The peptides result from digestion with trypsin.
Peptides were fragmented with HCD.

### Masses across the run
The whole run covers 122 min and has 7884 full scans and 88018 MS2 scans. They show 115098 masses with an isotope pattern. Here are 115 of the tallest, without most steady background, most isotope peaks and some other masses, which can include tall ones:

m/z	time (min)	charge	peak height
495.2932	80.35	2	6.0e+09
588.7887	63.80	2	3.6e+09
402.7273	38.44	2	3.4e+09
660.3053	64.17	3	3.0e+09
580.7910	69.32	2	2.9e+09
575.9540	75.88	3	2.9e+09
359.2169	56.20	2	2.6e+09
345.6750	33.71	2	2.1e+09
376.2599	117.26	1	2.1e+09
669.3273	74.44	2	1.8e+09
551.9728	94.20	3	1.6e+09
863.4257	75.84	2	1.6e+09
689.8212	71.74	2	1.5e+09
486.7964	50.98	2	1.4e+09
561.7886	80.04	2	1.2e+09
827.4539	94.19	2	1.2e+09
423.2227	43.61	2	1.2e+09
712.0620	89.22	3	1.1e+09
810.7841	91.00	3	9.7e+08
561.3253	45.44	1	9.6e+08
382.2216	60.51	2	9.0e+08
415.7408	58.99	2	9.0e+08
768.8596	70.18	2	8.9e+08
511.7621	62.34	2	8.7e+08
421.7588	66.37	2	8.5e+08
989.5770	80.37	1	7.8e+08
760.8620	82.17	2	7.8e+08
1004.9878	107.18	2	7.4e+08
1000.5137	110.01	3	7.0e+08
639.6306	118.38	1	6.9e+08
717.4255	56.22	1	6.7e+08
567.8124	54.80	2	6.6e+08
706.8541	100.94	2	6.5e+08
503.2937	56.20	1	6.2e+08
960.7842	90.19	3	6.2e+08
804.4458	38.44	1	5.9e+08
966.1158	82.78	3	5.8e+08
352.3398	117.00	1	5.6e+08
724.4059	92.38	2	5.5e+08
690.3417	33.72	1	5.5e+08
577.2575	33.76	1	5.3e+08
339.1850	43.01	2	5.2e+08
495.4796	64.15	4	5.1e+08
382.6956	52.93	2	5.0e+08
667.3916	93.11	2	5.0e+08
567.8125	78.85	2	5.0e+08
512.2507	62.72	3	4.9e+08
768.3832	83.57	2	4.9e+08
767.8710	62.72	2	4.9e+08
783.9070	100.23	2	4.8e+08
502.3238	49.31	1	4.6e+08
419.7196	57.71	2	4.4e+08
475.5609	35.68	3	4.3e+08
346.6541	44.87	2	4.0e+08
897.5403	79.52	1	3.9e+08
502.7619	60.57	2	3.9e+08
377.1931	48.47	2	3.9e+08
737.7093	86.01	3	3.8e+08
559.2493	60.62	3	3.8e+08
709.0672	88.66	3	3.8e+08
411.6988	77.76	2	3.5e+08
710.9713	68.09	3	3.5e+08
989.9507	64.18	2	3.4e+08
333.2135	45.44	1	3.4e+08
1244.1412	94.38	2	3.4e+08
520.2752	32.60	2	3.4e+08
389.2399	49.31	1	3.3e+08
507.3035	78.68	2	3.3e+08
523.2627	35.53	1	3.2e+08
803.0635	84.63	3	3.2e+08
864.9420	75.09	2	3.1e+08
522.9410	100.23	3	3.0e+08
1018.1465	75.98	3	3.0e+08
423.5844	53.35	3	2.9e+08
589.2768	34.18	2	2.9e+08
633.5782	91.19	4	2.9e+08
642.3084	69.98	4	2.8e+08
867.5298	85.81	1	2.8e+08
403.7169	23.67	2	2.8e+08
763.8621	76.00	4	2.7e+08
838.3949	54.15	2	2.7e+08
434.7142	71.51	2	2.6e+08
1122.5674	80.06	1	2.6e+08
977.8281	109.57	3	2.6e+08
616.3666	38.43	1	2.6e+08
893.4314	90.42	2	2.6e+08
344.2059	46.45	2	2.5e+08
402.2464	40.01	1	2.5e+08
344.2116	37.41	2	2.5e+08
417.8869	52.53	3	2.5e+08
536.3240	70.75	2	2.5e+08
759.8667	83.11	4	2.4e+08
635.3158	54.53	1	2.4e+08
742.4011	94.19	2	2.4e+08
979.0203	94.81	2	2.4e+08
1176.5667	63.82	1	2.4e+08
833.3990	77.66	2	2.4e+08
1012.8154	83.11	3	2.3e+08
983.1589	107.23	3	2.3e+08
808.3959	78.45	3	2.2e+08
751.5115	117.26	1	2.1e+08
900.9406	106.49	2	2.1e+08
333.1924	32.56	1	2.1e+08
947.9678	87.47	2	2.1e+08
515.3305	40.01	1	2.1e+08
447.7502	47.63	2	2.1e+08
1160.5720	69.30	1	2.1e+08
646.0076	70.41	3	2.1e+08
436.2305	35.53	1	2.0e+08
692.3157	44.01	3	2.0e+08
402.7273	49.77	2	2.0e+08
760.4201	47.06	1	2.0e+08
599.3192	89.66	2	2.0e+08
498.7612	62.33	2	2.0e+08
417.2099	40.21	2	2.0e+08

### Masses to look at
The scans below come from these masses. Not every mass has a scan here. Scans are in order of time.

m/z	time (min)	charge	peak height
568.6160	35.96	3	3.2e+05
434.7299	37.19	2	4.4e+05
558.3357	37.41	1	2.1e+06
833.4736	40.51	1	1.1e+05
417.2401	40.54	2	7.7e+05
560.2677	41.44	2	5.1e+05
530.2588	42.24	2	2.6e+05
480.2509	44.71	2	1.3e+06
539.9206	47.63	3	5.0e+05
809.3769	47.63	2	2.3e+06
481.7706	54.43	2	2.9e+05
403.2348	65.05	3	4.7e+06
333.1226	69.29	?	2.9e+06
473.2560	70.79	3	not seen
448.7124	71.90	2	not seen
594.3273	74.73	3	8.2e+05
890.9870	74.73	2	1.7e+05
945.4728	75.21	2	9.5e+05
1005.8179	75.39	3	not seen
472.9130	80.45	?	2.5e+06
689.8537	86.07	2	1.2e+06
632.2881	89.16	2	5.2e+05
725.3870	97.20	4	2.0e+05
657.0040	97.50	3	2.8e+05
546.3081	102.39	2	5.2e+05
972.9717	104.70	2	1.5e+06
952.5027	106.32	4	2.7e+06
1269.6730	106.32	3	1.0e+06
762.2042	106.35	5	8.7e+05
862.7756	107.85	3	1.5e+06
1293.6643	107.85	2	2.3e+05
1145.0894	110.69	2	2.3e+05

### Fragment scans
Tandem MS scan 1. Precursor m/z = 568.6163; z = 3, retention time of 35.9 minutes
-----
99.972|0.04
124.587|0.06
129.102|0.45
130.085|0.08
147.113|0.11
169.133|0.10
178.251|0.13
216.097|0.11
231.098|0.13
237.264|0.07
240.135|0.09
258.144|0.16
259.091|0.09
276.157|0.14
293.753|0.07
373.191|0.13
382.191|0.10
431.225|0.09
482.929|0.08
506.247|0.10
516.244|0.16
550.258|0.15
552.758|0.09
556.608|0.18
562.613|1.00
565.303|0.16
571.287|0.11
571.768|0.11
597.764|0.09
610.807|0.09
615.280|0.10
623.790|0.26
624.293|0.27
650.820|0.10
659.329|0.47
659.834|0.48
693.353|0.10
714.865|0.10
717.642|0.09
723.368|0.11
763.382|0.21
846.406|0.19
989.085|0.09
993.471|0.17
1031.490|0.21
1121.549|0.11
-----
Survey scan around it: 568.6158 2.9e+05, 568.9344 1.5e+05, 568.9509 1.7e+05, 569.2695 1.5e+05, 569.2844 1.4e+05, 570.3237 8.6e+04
Peak labels: y1 +K at 147.113; y2 +E at 276.157; y4 +TE at 506.247; y6 +EK at 763.382; y6^2 at 382.191; y8 +TE at 993.471; y9 +Q at 1121.549; y10^2 +V at 610.807; y11^2 +P at 659.329; y12^2 +K at 723.368; b2 +EE at 259.091; y1-H2O at 129.102; y1-NH3 at 130.085; y2-H2O at 258.144; y6-H2O^2 at 373.191; y9-NH3^2 at 552.758; y11-NH3^2 at 650.820; y12-NH3^2 at 714.865; b5-H2O at 565.303; b6-H2O at 693.353; a2 at 231.098; precursor-H2O^3 at 562.613; y11^2 M+1 at 659.834
Interpretation: EEKPVQTEEKTEEK
Probability correct: 99%

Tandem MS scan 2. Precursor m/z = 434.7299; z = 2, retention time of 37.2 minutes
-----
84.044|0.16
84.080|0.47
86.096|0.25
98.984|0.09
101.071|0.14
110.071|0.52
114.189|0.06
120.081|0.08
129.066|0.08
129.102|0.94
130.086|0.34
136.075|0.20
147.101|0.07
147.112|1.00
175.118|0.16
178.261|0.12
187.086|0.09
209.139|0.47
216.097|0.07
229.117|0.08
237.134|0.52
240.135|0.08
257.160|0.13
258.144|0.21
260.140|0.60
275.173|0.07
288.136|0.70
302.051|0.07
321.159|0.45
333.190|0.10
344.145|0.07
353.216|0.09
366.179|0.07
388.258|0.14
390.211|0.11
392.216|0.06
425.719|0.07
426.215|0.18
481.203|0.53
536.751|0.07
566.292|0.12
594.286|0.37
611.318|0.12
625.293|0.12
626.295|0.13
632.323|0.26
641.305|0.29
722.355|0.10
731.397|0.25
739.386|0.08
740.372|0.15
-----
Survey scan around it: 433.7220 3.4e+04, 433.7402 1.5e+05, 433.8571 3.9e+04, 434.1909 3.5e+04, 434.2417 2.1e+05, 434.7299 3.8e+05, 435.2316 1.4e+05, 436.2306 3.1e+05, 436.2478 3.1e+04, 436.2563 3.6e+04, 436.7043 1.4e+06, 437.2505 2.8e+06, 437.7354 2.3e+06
Peak labels: y1 +K at 147.112; y2 +Q at 275.173; y3 +L at 388.258; y5 +ED at 632.323; y6 +V at 731.397; b2 +HV at 237.134; b3 +E at 366.179; b4 +D at 481.203; b5 +L at 594.286; b6 +Q at 722.355; y1-H2O at 129.102; y1-NH3 at 130.086; y2-H2O at 257.160; y2-NH3 at 258.144; a2 at 209.139; a5 at 566.292; precursor-H2O^2 at 425.719; precursor-NH3^2 at 426.215; int. VE at 229.117; int. VED at 344.145; Imm-E-H2O at 84.044; Imm-K-NH3 at 84.080; Imm-L/I at 86.096; Imm-Q at 101.071; Imm-H at 110.071
Interpretation: HVEDLQK
Probability correct: 99%

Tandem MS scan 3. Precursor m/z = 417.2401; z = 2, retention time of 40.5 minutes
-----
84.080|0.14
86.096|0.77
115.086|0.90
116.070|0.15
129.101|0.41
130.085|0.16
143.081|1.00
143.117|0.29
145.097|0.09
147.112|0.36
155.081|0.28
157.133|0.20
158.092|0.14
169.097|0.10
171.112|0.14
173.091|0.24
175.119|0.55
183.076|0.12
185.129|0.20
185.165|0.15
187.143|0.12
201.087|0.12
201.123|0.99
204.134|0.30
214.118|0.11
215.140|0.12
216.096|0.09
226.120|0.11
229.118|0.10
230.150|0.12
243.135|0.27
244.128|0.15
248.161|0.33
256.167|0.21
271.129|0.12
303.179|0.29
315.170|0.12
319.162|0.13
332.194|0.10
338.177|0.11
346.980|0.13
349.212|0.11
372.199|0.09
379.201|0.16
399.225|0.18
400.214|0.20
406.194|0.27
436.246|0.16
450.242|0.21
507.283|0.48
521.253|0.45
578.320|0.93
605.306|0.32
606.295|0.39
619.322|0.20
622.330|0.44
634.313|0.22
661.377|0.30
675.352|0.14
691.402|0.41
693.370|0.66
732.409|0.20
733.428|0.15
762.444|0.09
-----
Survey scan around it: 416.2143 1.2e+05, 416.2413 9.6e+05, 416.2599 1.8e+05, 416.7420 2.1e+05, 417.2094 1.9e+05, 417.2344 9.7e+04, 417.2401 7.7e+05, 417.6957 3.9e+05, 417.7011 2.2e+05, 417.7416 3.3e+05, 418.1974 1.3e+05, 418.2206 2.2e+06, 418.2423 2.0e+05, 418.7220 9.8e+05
Peak labels: y1 +K at 147.112; y2 +T at 248.161; y3 +T at 349.212; y4 +S at 436.246; y5 +A at 507.283; y6 +A at 578.320; y7 +L at 691.402; y8 +A at 762.444; b2 +AA at 143.081; b3 +L at 256.167; y1-NH3 at 130.085; y2-H2O at 230.150; a2 at 115.086; Imm-K-NH3 at 84.080; Imm-L/I at 86.096
Interpretation: AALAASTTK
Probability correct: 99%
Probably co-isolated: AAATAAMTK (2+, m/z 418.22): b4 at 315.170; y4 at 450.242; y6 at 622.330; y7 at 693.370

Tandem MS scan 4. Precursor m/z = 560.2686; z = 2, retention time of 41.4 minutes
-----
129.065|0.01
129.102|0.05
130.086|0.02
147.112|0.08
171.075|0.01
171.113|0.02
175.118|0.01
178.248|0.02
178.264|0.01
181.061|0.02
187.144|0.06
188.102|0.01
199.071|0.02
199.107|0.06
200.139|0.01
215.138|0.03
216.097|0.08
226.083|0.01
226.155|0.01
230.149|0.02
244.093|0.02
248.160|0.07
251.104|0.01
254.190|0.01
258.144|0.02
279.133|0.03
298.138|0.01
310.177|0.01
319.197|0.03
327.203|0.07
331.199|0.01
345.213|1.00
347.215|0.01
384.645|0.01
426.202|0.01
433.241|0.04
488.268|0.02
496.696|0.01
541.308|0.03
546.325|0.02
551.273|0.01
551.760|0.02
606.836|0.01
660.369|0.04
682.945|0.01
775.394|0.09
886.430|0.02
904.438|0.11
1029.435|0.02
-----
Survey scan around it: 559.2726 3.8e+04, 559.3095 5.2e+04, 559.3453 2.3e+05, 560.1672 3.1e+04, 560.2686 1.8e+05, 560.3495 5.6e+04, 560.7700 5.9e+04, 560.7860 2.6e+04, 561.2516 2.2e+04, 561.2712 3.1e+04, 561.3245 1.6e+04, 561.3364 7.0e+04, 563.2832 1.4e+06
Peak labels: y1 +K at 147.112; y2 +T at 248.160; y3 +A at 319.197; y4 +N at 433.241; y5 +I at 546.325; y6 +N at 660.369; y7 +D at 775.394; y8 +E at 904.438; b2 +TN at 216.097; y1-H2O at 129.102; y1-NH3 at 130.086; y2-H2O at 230.149; y8-H2O at 886.430; b2-NH3 at 199.071; a2 at 188.102; precursor-NH3^2 at 551.760
Interpretation: TNEDNINATK
Probability correct: 99%

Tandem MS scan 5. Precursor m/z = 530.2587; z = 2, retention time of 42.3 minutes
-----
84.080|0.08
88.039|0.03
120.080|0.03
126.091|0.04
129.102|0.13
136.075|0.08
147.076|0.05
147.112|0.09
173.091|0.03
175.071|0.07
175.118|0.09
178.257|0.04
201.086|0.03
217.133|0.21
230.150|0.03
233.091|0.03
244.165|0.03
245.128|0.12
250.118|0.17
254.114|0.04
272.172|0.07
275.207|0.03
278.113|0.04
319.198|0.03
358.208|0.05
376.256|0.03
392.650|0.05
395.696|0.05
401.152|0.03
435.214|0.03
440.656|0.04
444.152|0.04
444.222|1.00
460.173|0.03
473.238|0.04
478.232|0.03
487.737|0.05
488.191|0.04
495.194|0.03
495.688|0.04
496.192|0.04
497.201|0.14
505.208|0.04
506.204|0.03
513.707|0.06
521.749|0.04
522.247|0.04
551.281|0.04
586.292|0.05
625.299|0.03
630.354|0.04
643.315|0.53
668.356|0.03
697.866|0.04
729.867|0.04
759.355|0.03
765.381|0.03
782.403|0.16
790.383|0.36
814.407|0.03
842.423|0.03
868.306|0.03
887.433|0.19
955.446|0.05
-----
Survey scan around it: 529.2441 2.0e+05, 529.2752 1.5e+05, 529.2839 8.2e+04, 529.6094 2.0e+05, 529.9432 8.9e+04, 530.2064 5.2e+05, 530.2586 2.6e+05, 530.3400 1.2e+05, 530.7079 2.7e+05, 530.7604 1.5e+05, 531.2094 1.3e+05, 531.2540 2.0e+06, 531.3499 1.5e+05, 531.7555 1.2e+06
Peak labels: y1 +K at 147.112; y2 +K at 275.207; y3 +T at 376.256; y5 +EY at 668.356; y6 +N at 782.403; y7^2 +Y at 473.238; b2 +NY at 278.113; y1-H2O at 129.102; y6-NH3 at 765.381; a2 at 250.118; precursor-NH3^2 at 521.749; Imm-K-NH3 at 84.080; Imm-Y at 136.075; precursor-NH3^2 M+1 at 522.247
Interpretation: NYNEYTKK
Probability correct: 90%

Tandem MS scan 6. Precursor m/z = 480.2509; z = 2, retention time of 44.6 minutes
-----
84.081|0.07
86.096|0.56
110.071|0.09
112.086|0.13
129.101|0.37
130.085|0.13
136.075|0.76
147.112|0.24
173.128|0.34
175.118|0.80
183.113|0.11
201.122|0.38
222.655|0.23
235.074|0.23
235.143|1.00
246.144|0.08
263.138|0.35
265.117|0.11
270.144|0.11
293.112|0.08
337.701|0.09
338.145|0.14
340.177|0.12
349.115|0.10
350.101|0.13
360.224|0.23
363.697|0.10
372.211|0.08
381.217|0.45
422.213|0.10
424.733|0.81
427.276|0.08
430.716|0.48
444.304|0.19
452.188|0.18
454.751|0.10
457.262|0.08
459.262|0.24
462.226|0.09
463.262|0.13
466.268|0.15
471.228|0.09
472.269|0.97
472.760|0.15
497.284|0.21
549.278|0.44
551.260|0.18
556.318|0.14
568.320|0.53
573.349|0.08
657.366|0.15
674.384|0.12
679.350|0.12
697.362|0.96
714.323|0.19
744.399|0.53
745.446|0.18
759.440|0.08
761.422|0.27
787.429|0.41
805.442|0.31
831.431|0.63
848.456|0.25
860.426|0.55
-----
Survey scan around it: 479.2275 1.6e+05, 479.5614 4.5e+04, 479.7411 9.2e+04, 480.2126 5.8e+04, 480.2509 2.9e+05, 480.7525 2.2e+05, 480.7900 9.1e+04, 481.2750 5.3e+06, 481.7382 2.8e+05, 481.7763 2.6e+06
Peak labels: y1 +K at 147.112; y3 +NV at 360.224; y4 +H at 497.284; y5 +A at 568.320; y6 +E at 697.362; y7 +Y at 860.426; y7^2 at 430.716; b2 +VY at 263.138; b6 at 714.323; y1-H2O at 129.101; y1-NH3 at 130.085; y6-H2O at 679.350; y6-H2O^2 at 340.177; a2 at 235.143; int. EAH at 338.145; int. AHNV at 422.213; int. EAHN at 452.188; Imm-K-NH3 at 84.081; Imm-H at 110.071; Imm-Y at 136.075
Interpretation: VYEAHNVK
Probability correct: 99%

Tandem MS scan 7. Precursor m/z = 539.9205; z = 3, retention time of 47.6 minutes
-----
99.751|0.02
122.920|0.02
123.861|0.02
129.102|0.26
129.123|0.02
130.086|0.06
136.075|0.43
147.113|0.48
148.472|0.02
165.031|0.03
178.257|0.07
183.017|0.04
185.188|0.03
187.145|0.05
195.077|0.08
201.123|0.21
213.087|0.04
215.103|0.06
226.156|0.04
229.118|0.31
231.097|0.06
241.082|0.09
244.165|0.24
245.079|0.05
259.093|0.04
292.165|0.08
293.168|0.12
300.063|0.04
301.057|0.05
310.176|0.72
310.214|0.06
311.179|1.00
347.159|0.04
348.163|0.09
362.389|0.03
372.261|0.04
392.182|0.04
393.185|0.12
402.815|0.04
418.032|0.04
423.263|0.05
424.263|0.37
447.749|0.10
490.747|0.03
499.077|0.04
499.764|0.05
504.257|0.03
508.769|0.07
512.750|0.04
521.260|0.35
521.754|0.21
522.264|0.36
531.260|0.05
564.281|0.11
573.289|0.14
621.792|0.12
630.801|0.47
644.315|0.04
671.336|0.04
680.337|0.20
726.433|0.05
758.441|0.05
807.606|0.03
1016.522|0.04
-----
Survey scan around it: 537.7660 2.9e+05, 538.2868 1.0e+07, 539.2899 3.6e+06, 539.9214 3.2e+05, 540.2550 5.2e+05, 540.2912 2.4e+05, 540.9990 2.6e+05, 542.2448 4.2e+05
Peak labels: y1 +K at 147.113; y2 +P at 244.165; y3 +K at 372.261; y6 +EEK at 758.441; y8 +EE at 1016.522; y8^2 at 508.769; y9^2 +E at 573.289; y10^2 +D at 630.801; y11^2 +V at 680.337; b2 +EE at 259.093; y1-H2O at 129.102; y1-NH3 at 130.086; y2-H2O at 226.156; y8-H2O^2 at 499.764; y9-H2O^2 at 564.281; y10-H2O^2 at 621.792; y11-H2O^2 at 671.336; b2-H2O at 241.082; a2 at 231.097
Interpretation: EEVDEEEEEKKPK
Probability correct: 99%

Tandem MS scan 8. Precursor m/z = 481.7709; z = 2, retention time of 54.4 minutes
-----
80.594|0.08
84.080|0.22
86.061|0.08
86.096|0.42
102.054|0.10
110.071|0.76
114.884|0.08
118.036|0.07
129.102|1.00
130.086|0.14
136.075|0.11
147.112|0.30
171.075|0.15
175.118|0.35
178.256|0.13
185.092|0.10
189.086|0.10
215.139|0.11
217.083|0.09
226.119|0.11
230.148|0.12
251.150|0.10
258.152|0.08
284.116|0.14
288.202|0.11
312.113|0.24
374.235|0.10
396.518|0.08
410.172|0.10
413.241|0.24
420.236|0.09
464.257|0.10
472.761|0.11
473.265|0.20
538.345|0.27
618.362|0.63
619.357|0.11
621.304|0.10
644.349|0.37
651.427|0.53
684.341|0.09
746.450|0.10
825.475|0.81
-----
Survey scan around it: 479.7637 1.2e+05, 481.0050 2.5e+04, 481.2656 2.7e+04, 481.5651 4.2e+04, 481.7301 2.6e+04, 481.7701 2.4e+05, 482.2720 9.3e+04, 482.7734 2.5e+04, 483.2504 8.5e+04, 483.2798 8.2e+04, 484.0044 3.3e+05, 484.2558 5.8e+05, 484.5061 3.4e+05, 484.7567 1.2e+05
Peak labels: y1 +R at 175.118; y2 +L at 288.202; y4 +HL at 538.345; y5 +I at 651.427; y6 +C[+71.0371] at 825.475; y6^2 at 413.241; b2 +HC[+71.0371] at 312.113; a2 at 284.116; precursor-H2O^2 at 472.761; int. IH at 251.150; Imm-L/I at 86.096; Imm-H at 110.071
Interpretation: HC[+71.0371]IHLLR
Probability correct: 80%

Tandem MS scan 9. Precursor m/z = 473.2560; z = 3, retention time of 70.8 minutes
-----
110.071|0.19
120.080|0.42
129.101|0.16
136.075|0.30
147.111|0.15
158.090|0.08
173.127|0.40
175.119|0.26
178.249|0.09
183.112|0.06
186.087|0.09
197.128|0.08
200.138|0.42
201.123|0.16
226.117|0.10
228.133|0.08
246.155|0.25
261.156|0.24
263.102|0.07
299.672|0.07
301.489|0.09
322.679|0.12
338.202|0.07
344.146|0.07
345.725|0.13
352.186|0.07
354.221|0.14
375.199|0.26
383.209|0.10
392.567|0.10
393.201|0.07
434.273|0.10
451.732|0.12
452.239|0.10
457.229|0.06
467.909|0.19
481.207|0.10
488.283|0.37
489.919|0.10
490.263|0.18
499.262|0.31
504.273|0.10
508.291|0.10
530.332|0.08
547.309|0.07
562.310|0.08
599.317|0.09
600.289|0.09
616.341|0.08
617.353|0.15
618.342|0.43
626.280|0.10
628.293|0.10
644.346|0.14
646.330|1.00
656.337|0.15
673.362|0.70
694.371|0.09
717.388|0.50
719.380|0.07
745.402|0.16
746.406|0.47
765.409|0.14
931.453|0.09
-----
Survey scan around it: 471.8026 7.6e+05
Peak labels: y1 +R at 175.119; y2 +A at 246.155; y3 +E at 375.199; y4 +I at 488.283; y5 +Q at 616.341; y6 +G at 673.362; b5 at 499.262; b6 +F at 646.330; b7 +V at 745.402; y1-NH3 at 158.090; y5-NH3 at 599.317; y5-H2O^2 at 299.672; y6-NH3 at 656.337; b2-NH3^2 at 120.080; b8-NH3^2 at 393.201; b9-NH3^2 at 457.229
Interpretation: RVEGGFVGQIEAR
Probability correct: 99%

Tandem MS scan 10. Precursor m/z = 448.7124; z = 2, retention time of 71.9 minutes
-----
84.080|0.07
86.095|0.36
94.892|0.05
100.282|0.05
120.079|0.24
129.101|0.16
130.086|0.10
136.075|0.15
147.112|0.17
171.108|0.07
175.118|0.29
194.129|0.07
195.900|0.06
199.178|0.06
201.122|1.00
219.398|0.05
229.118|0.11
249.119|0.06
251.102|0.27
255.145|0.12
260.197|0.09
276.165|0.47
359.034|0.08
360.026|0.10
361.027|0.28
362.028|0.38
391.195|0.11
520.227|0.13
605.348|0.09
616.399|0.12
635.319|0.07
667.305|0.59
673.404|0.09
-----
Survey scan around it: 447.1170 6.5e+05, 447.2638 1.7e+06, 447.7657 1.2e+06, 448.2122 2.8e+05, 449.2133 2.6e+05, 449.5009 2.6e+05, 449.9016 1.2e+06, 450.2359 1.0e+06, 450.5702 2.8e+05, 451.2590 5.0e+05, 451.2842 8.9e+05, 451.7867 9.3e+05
Peak labels: nothing assigned
Interpretation: no confident match

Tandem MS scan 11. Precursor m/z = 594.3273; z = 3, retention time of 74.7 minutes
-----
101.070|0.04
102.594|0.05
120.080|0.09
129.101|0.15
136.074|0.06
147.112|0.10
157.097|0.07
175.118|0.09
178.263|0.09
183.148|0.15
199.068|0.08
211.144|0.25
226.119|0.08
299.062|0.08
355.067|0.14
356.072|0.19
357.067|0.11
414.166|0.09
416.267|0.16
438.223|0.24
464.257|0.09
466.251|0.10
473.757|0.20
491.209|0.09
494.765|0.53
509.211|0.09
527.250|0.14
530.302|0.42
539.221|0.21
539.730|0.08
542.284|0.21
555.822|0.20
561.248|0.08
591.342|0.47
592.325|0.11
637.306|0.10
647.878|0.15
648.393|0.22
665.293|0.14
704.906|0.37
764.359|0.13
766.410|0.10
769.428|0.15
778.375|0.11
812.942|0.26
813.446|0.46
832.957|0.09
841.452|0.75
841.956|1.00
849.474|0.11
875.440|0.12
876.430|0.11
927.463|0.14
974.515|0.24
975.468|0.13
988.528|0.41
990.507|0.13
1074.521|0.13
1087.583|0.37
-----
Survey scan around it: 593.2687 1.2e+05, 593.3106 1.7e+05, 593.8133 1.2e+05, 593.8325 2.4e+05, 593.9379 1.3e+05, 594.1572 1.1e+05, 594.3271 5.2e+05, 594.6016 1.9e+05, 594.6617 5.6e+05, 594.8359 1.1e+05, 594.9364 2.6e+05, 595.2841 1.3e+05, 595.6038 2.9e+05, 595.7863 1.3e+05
Peak labels: y1 +R at 175.118; y3 +QL at 416.267; y9^2 at 555.822; y10^2 +A at 591.342; y11^2 +L at 647.878; y12^2 +N at 704.906; y13^2 +E at 769.428; y14^2 +S at 812.942; y15^2 +G at 841.452; b2 +VG at 157.097; b3-H2O at 226.119; a2 at 129.101; Imm-Q at 101.070; y14^2 M+1 at 813.446; y15^2 M+1 at 841.956
Interpretation: VGSENLAVLRPNDQLR
Probability correct: 99%

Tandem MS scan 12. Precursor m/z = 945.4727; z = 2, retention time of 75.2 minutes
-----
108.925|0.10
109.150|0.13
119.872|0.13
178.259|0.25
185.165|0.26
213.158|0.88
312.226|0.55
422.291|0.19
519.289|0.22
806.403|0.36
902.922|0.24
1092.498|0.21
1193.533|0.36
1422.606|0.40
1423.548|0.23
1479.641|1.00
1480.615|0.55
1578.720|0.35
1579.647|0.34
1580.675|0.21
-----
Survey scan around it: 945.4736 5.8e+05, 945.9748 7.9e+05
Peak labels: y5 at 519.289; y7 +C[+71.0371]L at 806.403; y10 +GND at 1092.498; y11 +T at 1193.533; y14 +GGD at 1422.606; y15 +G at 1479.641; y16 +V at 1578.720; b2 +VI at 213.158; b3 +V at 312.226; a2 at 185.165
Interpretation: VIVVGGGDTGNDC[+71.0371]LGTSVR
Probability correct: 90%

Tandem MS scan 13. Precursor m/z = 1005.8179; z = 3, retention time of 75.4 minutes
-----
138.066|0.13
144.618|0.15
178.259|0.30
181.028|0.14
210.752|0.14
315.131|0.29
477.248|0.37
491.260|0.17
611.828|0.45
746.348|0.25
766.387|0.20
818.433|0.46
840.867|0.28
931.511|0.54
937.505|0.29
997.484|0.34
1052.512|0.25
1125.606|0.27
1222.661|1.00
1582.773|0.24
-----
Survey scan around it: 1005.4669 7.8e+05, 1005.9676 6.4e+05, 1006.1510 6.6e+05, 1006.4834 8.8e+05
Peak labels: y5 at 477.248; y8 +LLD at 818.433; y9 +L at 931.511; y11 +GH at 1125.606; y12 +P at 1222.661; y12^2 at 611.828; b15^2 at 840.867
Interpretation: LTESTVNHTNHSDDELPGHLLLDSGASR
Probability correct: 60%

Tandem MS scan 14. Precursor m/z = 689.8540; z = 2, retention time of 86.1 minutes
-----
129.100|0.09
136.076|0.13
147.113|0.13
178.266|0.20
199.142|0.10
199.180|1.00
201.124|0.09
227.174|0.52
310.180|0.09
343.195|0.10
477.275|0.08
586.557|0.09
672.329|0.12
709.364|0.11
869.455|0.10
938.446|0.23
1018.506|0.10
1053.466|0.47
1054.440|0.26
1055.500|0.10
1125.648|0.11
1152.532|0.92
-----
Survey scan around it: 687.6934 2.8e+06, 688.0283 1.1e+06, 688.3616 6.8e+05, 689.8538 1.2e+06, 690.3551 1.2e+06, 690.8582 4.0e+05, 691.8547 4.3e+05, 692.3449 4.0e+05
Peak labels: y1 +K at 147.113; y2 +Y at 310.180; y5 +NWV at 709.364; y7 +ND at 938.446; y8 +D at 1053.466; y9 +V at 1152.532; b2 +LI at 227.174; a2 at 199.180; Imm-Y at 136.076
Interpretation: LIVDNDNWVYK
Probability correct: 99%

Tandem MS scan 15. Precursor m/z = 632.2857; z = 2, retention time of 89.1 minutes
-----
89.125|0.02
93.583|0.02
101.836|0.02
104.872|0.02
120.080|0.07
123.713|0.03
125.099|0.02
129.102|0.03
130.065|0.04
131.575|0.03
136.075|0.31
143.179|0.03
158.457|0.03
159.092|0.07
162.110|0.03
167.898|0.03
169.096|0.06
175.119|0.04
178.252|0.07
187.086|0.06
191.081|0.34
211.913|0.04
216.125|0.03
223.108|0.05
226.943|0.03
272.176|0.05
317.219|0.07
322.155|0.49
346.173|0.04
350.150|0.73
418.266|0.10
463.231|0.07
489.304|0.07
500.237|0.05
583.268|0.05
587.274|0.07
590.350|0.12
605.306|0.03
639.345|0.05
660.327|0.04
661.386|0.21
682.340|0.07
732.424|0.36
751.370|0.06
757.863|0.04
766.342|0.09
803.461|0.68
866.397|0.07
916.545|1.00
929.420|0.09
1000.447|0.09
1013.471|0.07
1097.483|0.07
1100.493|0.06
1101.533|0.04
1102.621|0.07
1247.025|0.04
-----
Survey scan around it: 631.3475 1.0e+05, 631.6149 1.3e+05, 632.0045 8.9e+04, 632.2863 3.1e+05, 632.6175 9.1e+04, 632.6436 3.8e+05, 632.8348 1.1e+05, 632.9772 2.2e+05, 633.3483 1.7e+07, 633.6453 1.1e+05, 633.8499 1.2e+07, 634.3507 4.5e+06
Peak labels: y1 +R at 175.119; y6 at 751.370; y7 +D at 866.397; y8 +F at 1013.471; y9 +S at 1100.493; a2 at 223.108; Imm-F at 120.080; Imm-Y at 136.075
Interpretation: YSFDDINSFR
Probability correct: 90%

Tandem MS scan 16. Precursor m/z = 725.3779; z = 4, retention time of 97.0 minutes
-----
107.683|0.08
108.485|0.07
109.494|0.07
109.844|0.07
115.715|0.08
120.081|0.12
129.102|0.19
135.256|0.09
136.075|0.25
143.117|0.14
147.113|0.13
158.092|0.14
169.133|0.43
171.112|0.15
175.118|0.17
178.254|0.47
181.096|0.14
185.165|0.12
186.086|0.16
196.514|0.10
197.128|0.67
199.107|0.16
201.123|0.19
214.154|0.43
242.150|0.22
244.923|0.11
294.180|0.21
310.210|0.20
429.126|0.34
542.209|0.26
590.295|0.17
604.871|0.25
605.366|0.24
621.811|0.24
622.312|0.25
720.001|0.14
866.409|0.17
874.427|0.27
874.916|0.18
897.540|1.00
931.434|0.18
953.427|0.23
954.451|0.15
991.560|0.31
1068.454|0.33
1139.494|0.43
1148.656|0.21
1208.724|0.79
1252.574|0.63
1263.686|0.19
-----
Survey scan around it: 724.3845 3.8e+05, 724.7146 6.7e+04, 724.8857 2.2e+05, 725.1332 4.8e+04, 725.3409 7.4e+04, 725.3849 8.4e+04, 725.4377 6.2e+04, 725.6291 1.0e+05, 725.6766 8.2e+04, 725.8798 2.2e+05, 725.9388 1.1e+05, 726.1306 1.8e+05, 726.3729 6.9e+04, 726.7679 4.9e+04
Peak labels: nothing assigned
Interpretation: no reliable match

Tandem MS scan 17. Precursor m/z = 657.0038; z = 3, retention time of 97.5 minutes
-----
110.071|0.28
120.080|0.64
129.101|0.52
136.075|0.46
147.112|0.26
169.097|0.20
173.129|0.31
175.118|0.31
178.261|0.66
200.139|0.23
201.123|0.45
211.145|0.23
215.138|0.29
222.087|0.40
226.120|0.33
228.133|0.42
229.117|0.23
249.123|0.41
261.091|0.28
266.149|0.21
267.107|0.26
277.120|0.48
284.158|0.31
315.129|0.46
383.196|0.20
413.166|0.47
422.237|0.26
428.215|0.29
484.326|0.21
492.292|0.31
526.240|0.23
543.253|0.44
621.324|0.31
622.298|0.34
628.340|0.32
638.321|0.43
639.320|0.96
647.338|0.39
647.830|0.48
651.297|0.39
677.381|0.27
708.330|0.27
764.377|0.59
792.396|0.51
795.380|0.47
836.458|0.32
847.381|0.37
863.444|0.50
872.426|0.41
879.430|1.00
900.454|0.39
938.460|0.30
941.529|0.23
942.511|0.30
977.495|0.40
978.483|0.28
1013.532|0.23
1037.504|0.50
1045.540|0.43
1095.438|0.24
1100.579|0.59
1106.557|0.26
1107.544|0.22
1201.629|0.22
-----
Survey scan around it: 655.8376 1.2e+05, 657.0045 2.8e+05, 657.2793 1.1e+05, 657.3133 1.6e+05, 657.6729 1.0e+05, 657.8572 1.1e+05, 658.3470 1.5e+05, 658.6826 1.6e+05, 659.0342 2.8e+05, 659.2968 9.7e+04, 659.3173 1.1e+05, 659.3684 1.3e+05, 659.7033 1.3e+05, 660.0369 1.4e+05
Peak labels: y1 +R at 175.118; y4 +FGL at 492.292; y6 +NA at 677.381; y7 +D at 792.396; y8 +S at 879.430; y10 +NL at 1106.557; b5 at 651.297; b6 +I at 764.377; b7 +V at 863.444; b8 +N at 977.495; Imm-H at 110.071; Imm-F at 120.080
Interpretation: C[+71.0371]PHLEIVNLSDNAFGLR
Probability correct: 90%

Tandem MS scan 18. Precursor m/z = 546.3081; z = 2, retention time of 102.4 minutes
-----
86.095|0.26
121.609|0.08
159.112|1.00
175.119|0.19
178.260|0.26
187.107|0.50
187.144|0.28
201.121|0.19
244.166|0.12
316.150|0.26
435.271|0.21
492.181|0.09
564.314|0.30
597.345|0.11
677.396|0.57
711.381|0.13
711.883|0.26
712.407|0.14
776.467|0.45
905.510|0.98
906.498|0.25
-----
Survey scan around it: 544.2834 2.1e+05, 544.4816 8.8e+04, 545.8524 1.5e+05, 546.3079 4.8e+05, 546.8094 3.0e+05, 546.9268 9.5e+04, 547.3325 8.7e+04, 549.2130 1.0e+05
Peak labels: y1 +R at 175.119; y3 +FL at 435.271; y4 +E at 564.314; y5 +L at 677.396; y6 +V at 776.467; y7 +E at 905.510; b2 +SV at 187.107; b3 +E at 316.150; a2 at 159.112; Imm-L/I at 86.095
Interpretation: SVEVLEFLR
Probability correct: 99%

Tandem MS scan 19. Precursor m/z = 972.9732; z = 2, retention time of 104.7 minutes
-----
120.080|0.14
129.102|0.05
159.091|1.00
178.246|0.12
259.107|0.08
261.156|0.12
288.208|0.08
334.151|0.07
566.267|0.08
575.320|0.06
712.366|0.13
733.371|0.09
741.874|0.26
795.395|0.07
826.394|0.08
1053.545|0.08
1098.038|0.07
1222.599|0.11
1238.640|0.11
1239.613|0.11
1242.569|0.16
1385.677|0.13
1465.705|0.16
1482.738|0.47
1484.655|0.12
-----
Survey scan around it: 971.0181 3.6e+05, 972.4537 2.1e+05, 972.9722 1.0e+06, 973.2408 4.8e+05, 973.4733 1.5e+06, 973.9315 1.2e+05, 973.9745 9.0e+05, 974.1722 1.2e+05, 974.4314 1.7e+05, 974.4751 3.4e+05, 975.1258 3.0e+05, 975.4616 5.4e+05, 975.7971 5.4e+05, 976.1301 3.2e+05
Peak labels: y2 +NK at 261.156; y5 +SNI at 575.320; y6 +H at 712.366; y9 +NLN at 1053.545; y11 +GQ at 1238.640; y12 +F at 1385.677; y13 +P at 1482.738; y13^2 at 741.874; y1-H2O at 129.102; y13-NH3 at 1465.705; y13-NH3^2 at 733.371; y14-NH3^2 at 826.394; b2-H2O at 259.107; Imm-F at 120.080; Imm-W at 159.091
Interpretation: [Acetyl]-SFWPFGQNLNHSNINK
Probability correct: 90%

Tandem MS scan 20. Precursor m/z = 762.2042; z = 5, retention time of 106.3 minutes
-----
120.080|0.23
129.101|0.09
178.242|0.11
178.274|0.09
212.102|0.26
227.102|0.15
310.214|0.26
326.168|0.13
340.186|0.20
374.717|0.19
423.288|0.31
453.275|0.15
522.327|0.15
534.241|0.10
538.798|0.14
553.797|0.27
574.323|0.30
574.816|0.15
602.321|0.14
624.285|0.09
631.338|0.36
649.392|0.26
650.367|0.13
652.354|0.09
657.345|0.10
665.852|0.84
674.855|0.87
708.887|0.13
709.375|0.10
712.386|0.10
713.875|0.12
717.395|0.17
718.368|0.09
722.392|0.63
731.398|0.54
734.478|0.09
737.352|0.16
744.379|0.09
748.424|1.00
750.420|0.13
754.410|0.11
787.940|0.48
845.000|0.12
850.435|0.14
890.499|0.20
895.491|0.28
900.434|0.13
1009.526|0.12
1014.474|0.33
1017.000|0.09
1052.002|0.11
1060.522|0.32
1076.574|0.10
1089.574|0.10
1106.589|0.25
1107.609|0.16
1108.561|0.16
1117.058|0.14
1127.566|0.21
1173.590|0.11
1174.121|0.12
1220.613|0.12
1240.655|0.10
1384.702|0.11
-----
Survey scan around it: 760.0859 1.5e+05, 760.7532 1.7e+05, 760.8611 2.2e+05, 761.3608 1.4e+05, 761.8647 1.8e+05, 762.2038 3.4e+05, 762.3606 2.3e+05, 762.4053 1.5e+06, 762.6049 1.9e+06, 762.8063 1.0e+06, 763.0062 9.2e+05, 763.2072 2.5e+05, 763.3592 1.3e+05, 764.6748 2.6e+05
Peak labels: y4 at 522.327; y6 +PE at 748.424; y6^2 at 374.717; y7 +F at 895.491; y8 +N at 1009.526; y9 +P at 1106.589; y9^2 at 553.797; y10 +N at 1220.613; y17^2 at 1017.000; y18^2 +S at 1060.522; y19^2 +L at 1117.058; y20^2 +I at 1173.590; b8 at 890.499; b9 +W at 1076.574; b9^2 at 538.798; b10^2 +A at 574.323; b11^2 +N at 631.338; b12^2 +S at 674.855; b13^2 +I at 731.398; b14^2 +I at 787.940; y1-H2O at 129.101; y9-NH3 at 1089.574; y18-NH3^2 at 1052.002; y19-NH3^2 at 1108.561; b12-H2O^2 at 665.852; b13-H2O^2 at 722.392; int. NP at 212.102; int. PE at 227.102; int. PEV at 326.168; int. PEVYL at 602.321; Imm-F at 120.080
Interpretation: KPVDLHTVWANSIILSADVNHLYNPNFPEVYLK
Probability correct: 90%

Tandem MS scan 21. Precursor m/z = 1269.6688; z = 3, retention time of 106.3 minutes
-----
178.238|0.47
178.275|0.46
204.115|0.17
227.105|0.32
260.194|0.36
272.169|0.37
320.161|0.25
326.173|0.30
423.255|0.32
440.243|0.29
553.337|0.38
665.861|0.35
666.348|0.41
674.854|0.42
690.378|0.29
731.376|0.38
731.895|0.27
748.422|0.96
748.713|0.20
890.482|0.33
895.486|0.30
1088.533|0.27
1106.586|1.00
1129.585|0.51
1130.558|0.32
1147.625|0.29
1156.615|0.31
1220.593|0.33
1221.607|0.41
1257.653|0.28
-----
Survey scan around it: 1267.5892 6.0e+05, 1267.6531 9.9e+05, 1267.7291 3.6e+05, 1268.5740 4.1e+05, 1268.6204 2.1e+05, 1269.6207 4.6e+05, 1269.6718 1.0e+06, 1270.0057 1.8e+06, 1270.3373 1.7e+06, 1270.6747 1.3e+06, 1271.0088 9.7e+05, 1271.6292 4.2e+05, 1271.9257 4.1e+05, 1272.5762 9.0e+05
The same neutral mass as scan 20, in a different charge state and at about the same time. The peaks in common include scan 20's b12^2, y6, y7 and y9.
Peak labels: y2 +LK at 260.194; y3 +Y at 423.255; y6 +PEV at 748.422; y7 +F at 895.486; y9 +PN at 1106.586; b4 at 440.243; b5 +L at 553.337; b10 at 1147.625; b12^2 +NS at 674.854; b12-H2O^2 at 665.861; b12-NH3^2 at 666.348; int. PEV at 326.173
Interpretation: KPVDLHTVWANSIILSADVNHLYNPNFPEVYLK
Probability correct: 90%

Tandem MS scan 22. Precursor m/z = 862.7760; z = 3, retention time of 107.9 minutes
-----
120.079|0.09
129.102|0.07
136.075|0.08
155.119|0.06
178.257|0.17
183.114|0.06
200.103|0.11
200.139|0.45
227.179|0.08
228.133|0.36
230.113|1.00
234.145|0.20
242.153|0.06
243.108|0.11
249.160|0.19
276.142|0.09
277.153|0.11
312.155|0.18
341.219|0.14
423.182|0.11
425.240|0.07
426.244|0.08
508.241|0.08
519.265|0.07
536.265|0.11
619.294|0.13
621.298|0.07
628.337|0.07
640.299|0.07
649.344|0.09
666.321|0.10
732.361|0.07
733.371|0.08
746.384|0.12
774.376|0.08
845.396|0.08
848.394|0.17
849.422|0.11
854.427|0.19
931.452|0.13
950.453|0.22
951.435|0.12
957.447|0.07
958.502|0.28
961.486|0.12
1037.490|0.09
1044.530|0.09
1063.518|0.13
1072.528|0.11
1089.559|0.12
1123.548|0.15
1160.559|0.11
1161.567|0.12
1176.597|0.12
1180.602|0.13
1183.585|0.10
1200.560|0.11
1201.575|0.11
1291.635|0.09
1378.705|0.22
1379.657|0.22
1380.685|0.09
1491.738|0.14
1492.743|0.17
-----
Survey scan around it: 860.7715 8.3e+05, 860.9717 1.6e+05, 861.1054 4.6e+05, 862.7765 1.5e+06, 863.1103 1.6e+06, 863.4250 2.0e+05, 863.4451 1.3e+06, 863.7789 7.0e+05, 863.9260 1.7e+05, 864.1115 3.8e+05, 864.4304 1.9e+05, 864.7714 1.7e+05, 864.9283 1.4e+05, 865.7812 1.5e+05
Peak labels: y2 +SK at 234.145; y6 at 649.344; y9 +GED at 950.453; y10 +L at 1063.518; y11 +L at 1176.597; y12 +D at 1291.635; y14 +LS at 1491.738; y14^2 at 746.384; y18^2 at 958.502; y21^2 +SNE at 1123.548; b2 +NL at 228.133; b3 +I at 341.219; y1-H2O at 129.102; a2 at 200.139; int. PVD at 312.155; int. PVDL at 425.240; y14 M+1 at 1492.743
Interpretation: NLISNEPVDLLSDLLGEDSKAESK
Probability correct: 90%

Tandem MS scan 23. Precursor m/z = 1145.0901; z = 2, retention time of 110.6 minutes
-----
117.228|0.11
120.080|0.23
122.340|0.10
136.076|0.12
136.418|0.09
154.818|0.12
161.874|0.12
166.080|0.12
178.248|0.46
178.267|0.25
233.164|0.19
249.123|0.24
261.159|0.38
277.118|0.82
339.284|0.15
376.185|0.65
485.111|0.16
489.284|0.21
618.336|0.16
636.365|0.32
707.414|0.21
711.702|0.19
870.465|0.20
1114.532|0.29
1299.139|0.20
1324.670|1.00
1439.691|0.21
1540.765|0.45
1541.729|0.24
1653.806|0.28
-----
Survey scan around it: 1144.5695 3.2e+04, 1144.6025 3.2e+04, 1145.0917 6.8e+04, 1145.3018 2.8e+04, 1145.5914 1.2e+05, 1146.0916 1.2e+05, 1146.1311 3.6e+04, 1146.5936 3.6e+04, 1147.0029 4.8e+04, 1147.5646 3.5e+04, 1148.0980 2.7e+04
Peak labels: y5 at 636.365; y6 +A at 707.414; y7 +Y at 870.465; y9 +DE at 1114.532; y11 +PI at 1324.670; y12 +D at 1439.691; y13 +T at 1540.765; b2 +FE at 277.118; b3 +V at 376.185; b14 at 1653.806; b5-H2O at 618.336; a2 at 249.123; int. LF-CO at 233.164; int. LF at 261.159; Imm-F at 120.080; Imm-Y at 136.076
Interpretation: FEVLFLTDPIDEYAFTQLK
Probability correct: 99%

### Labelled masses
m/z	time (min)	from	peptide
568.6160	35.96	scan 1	EEKPVQTEEKTEEK
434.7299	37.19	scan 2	HVEDLQK
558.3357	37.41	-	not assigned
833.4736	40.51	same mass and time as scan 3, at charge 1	AALAASTTK
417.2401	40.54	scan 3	AALAASTTK
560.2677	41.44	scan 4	TNEDNINATK
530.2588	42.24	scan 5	NYNEYTKK
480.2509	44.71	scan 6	VYEAHNVK
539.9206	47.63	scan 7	EEVDEEEEEKKPK
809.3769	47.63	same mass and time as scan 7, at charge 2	EEVDEEEEEKKPK
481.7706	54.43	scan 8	HC[+71.0371]IHLLR (uncertain)
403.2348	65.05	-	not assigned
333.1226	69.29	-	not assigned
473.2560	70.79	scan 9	RVEGGFVGQIEAR
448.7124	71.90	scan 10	not assigned
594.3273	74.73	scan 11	VGSENLAVLRPNDQLR
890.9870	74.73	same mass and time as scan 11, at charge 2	VGSENLAVLRPNDQLR
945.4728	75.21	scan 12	VIVVGGGDTGNDC[+71.0371]LGTSVR
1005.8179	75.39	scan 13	LTESTVNHTNHSDDELPGHLLLDSGASR (uncertain)
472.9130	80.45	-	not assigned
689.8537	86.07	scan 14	LIVDNDNWVYK
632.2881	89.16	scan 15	YSFDDINSFR
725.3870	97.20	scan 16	not assigned
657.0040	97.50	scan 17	C[+71.0371]PHLEIVNLSDNAFGLR
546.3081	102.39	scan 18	SVEVLEFLR
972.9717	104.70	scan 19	[Acetyl]-SFWPFGQNLNHSNINK
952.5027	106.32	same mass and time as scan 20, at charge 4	KPVDLHTVWANSIILSADVNHLYNPNFPEVYLK
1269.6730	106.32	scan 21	KPVDLHTVWANSIILSADVNHLYNPNFPEVYLK
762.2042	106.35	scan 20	KPVDLHTVWANSIILSADVNHLYNPNFPEVYLK
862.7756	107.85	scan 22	NLISNEPVDLLSDLLGEDSKAESK
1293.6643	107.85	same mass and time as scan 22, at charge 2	NLISNEPVDLLSDLLGEDSKAESK
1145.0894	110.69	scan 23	FEVLFLTDPIDEYAFTQLK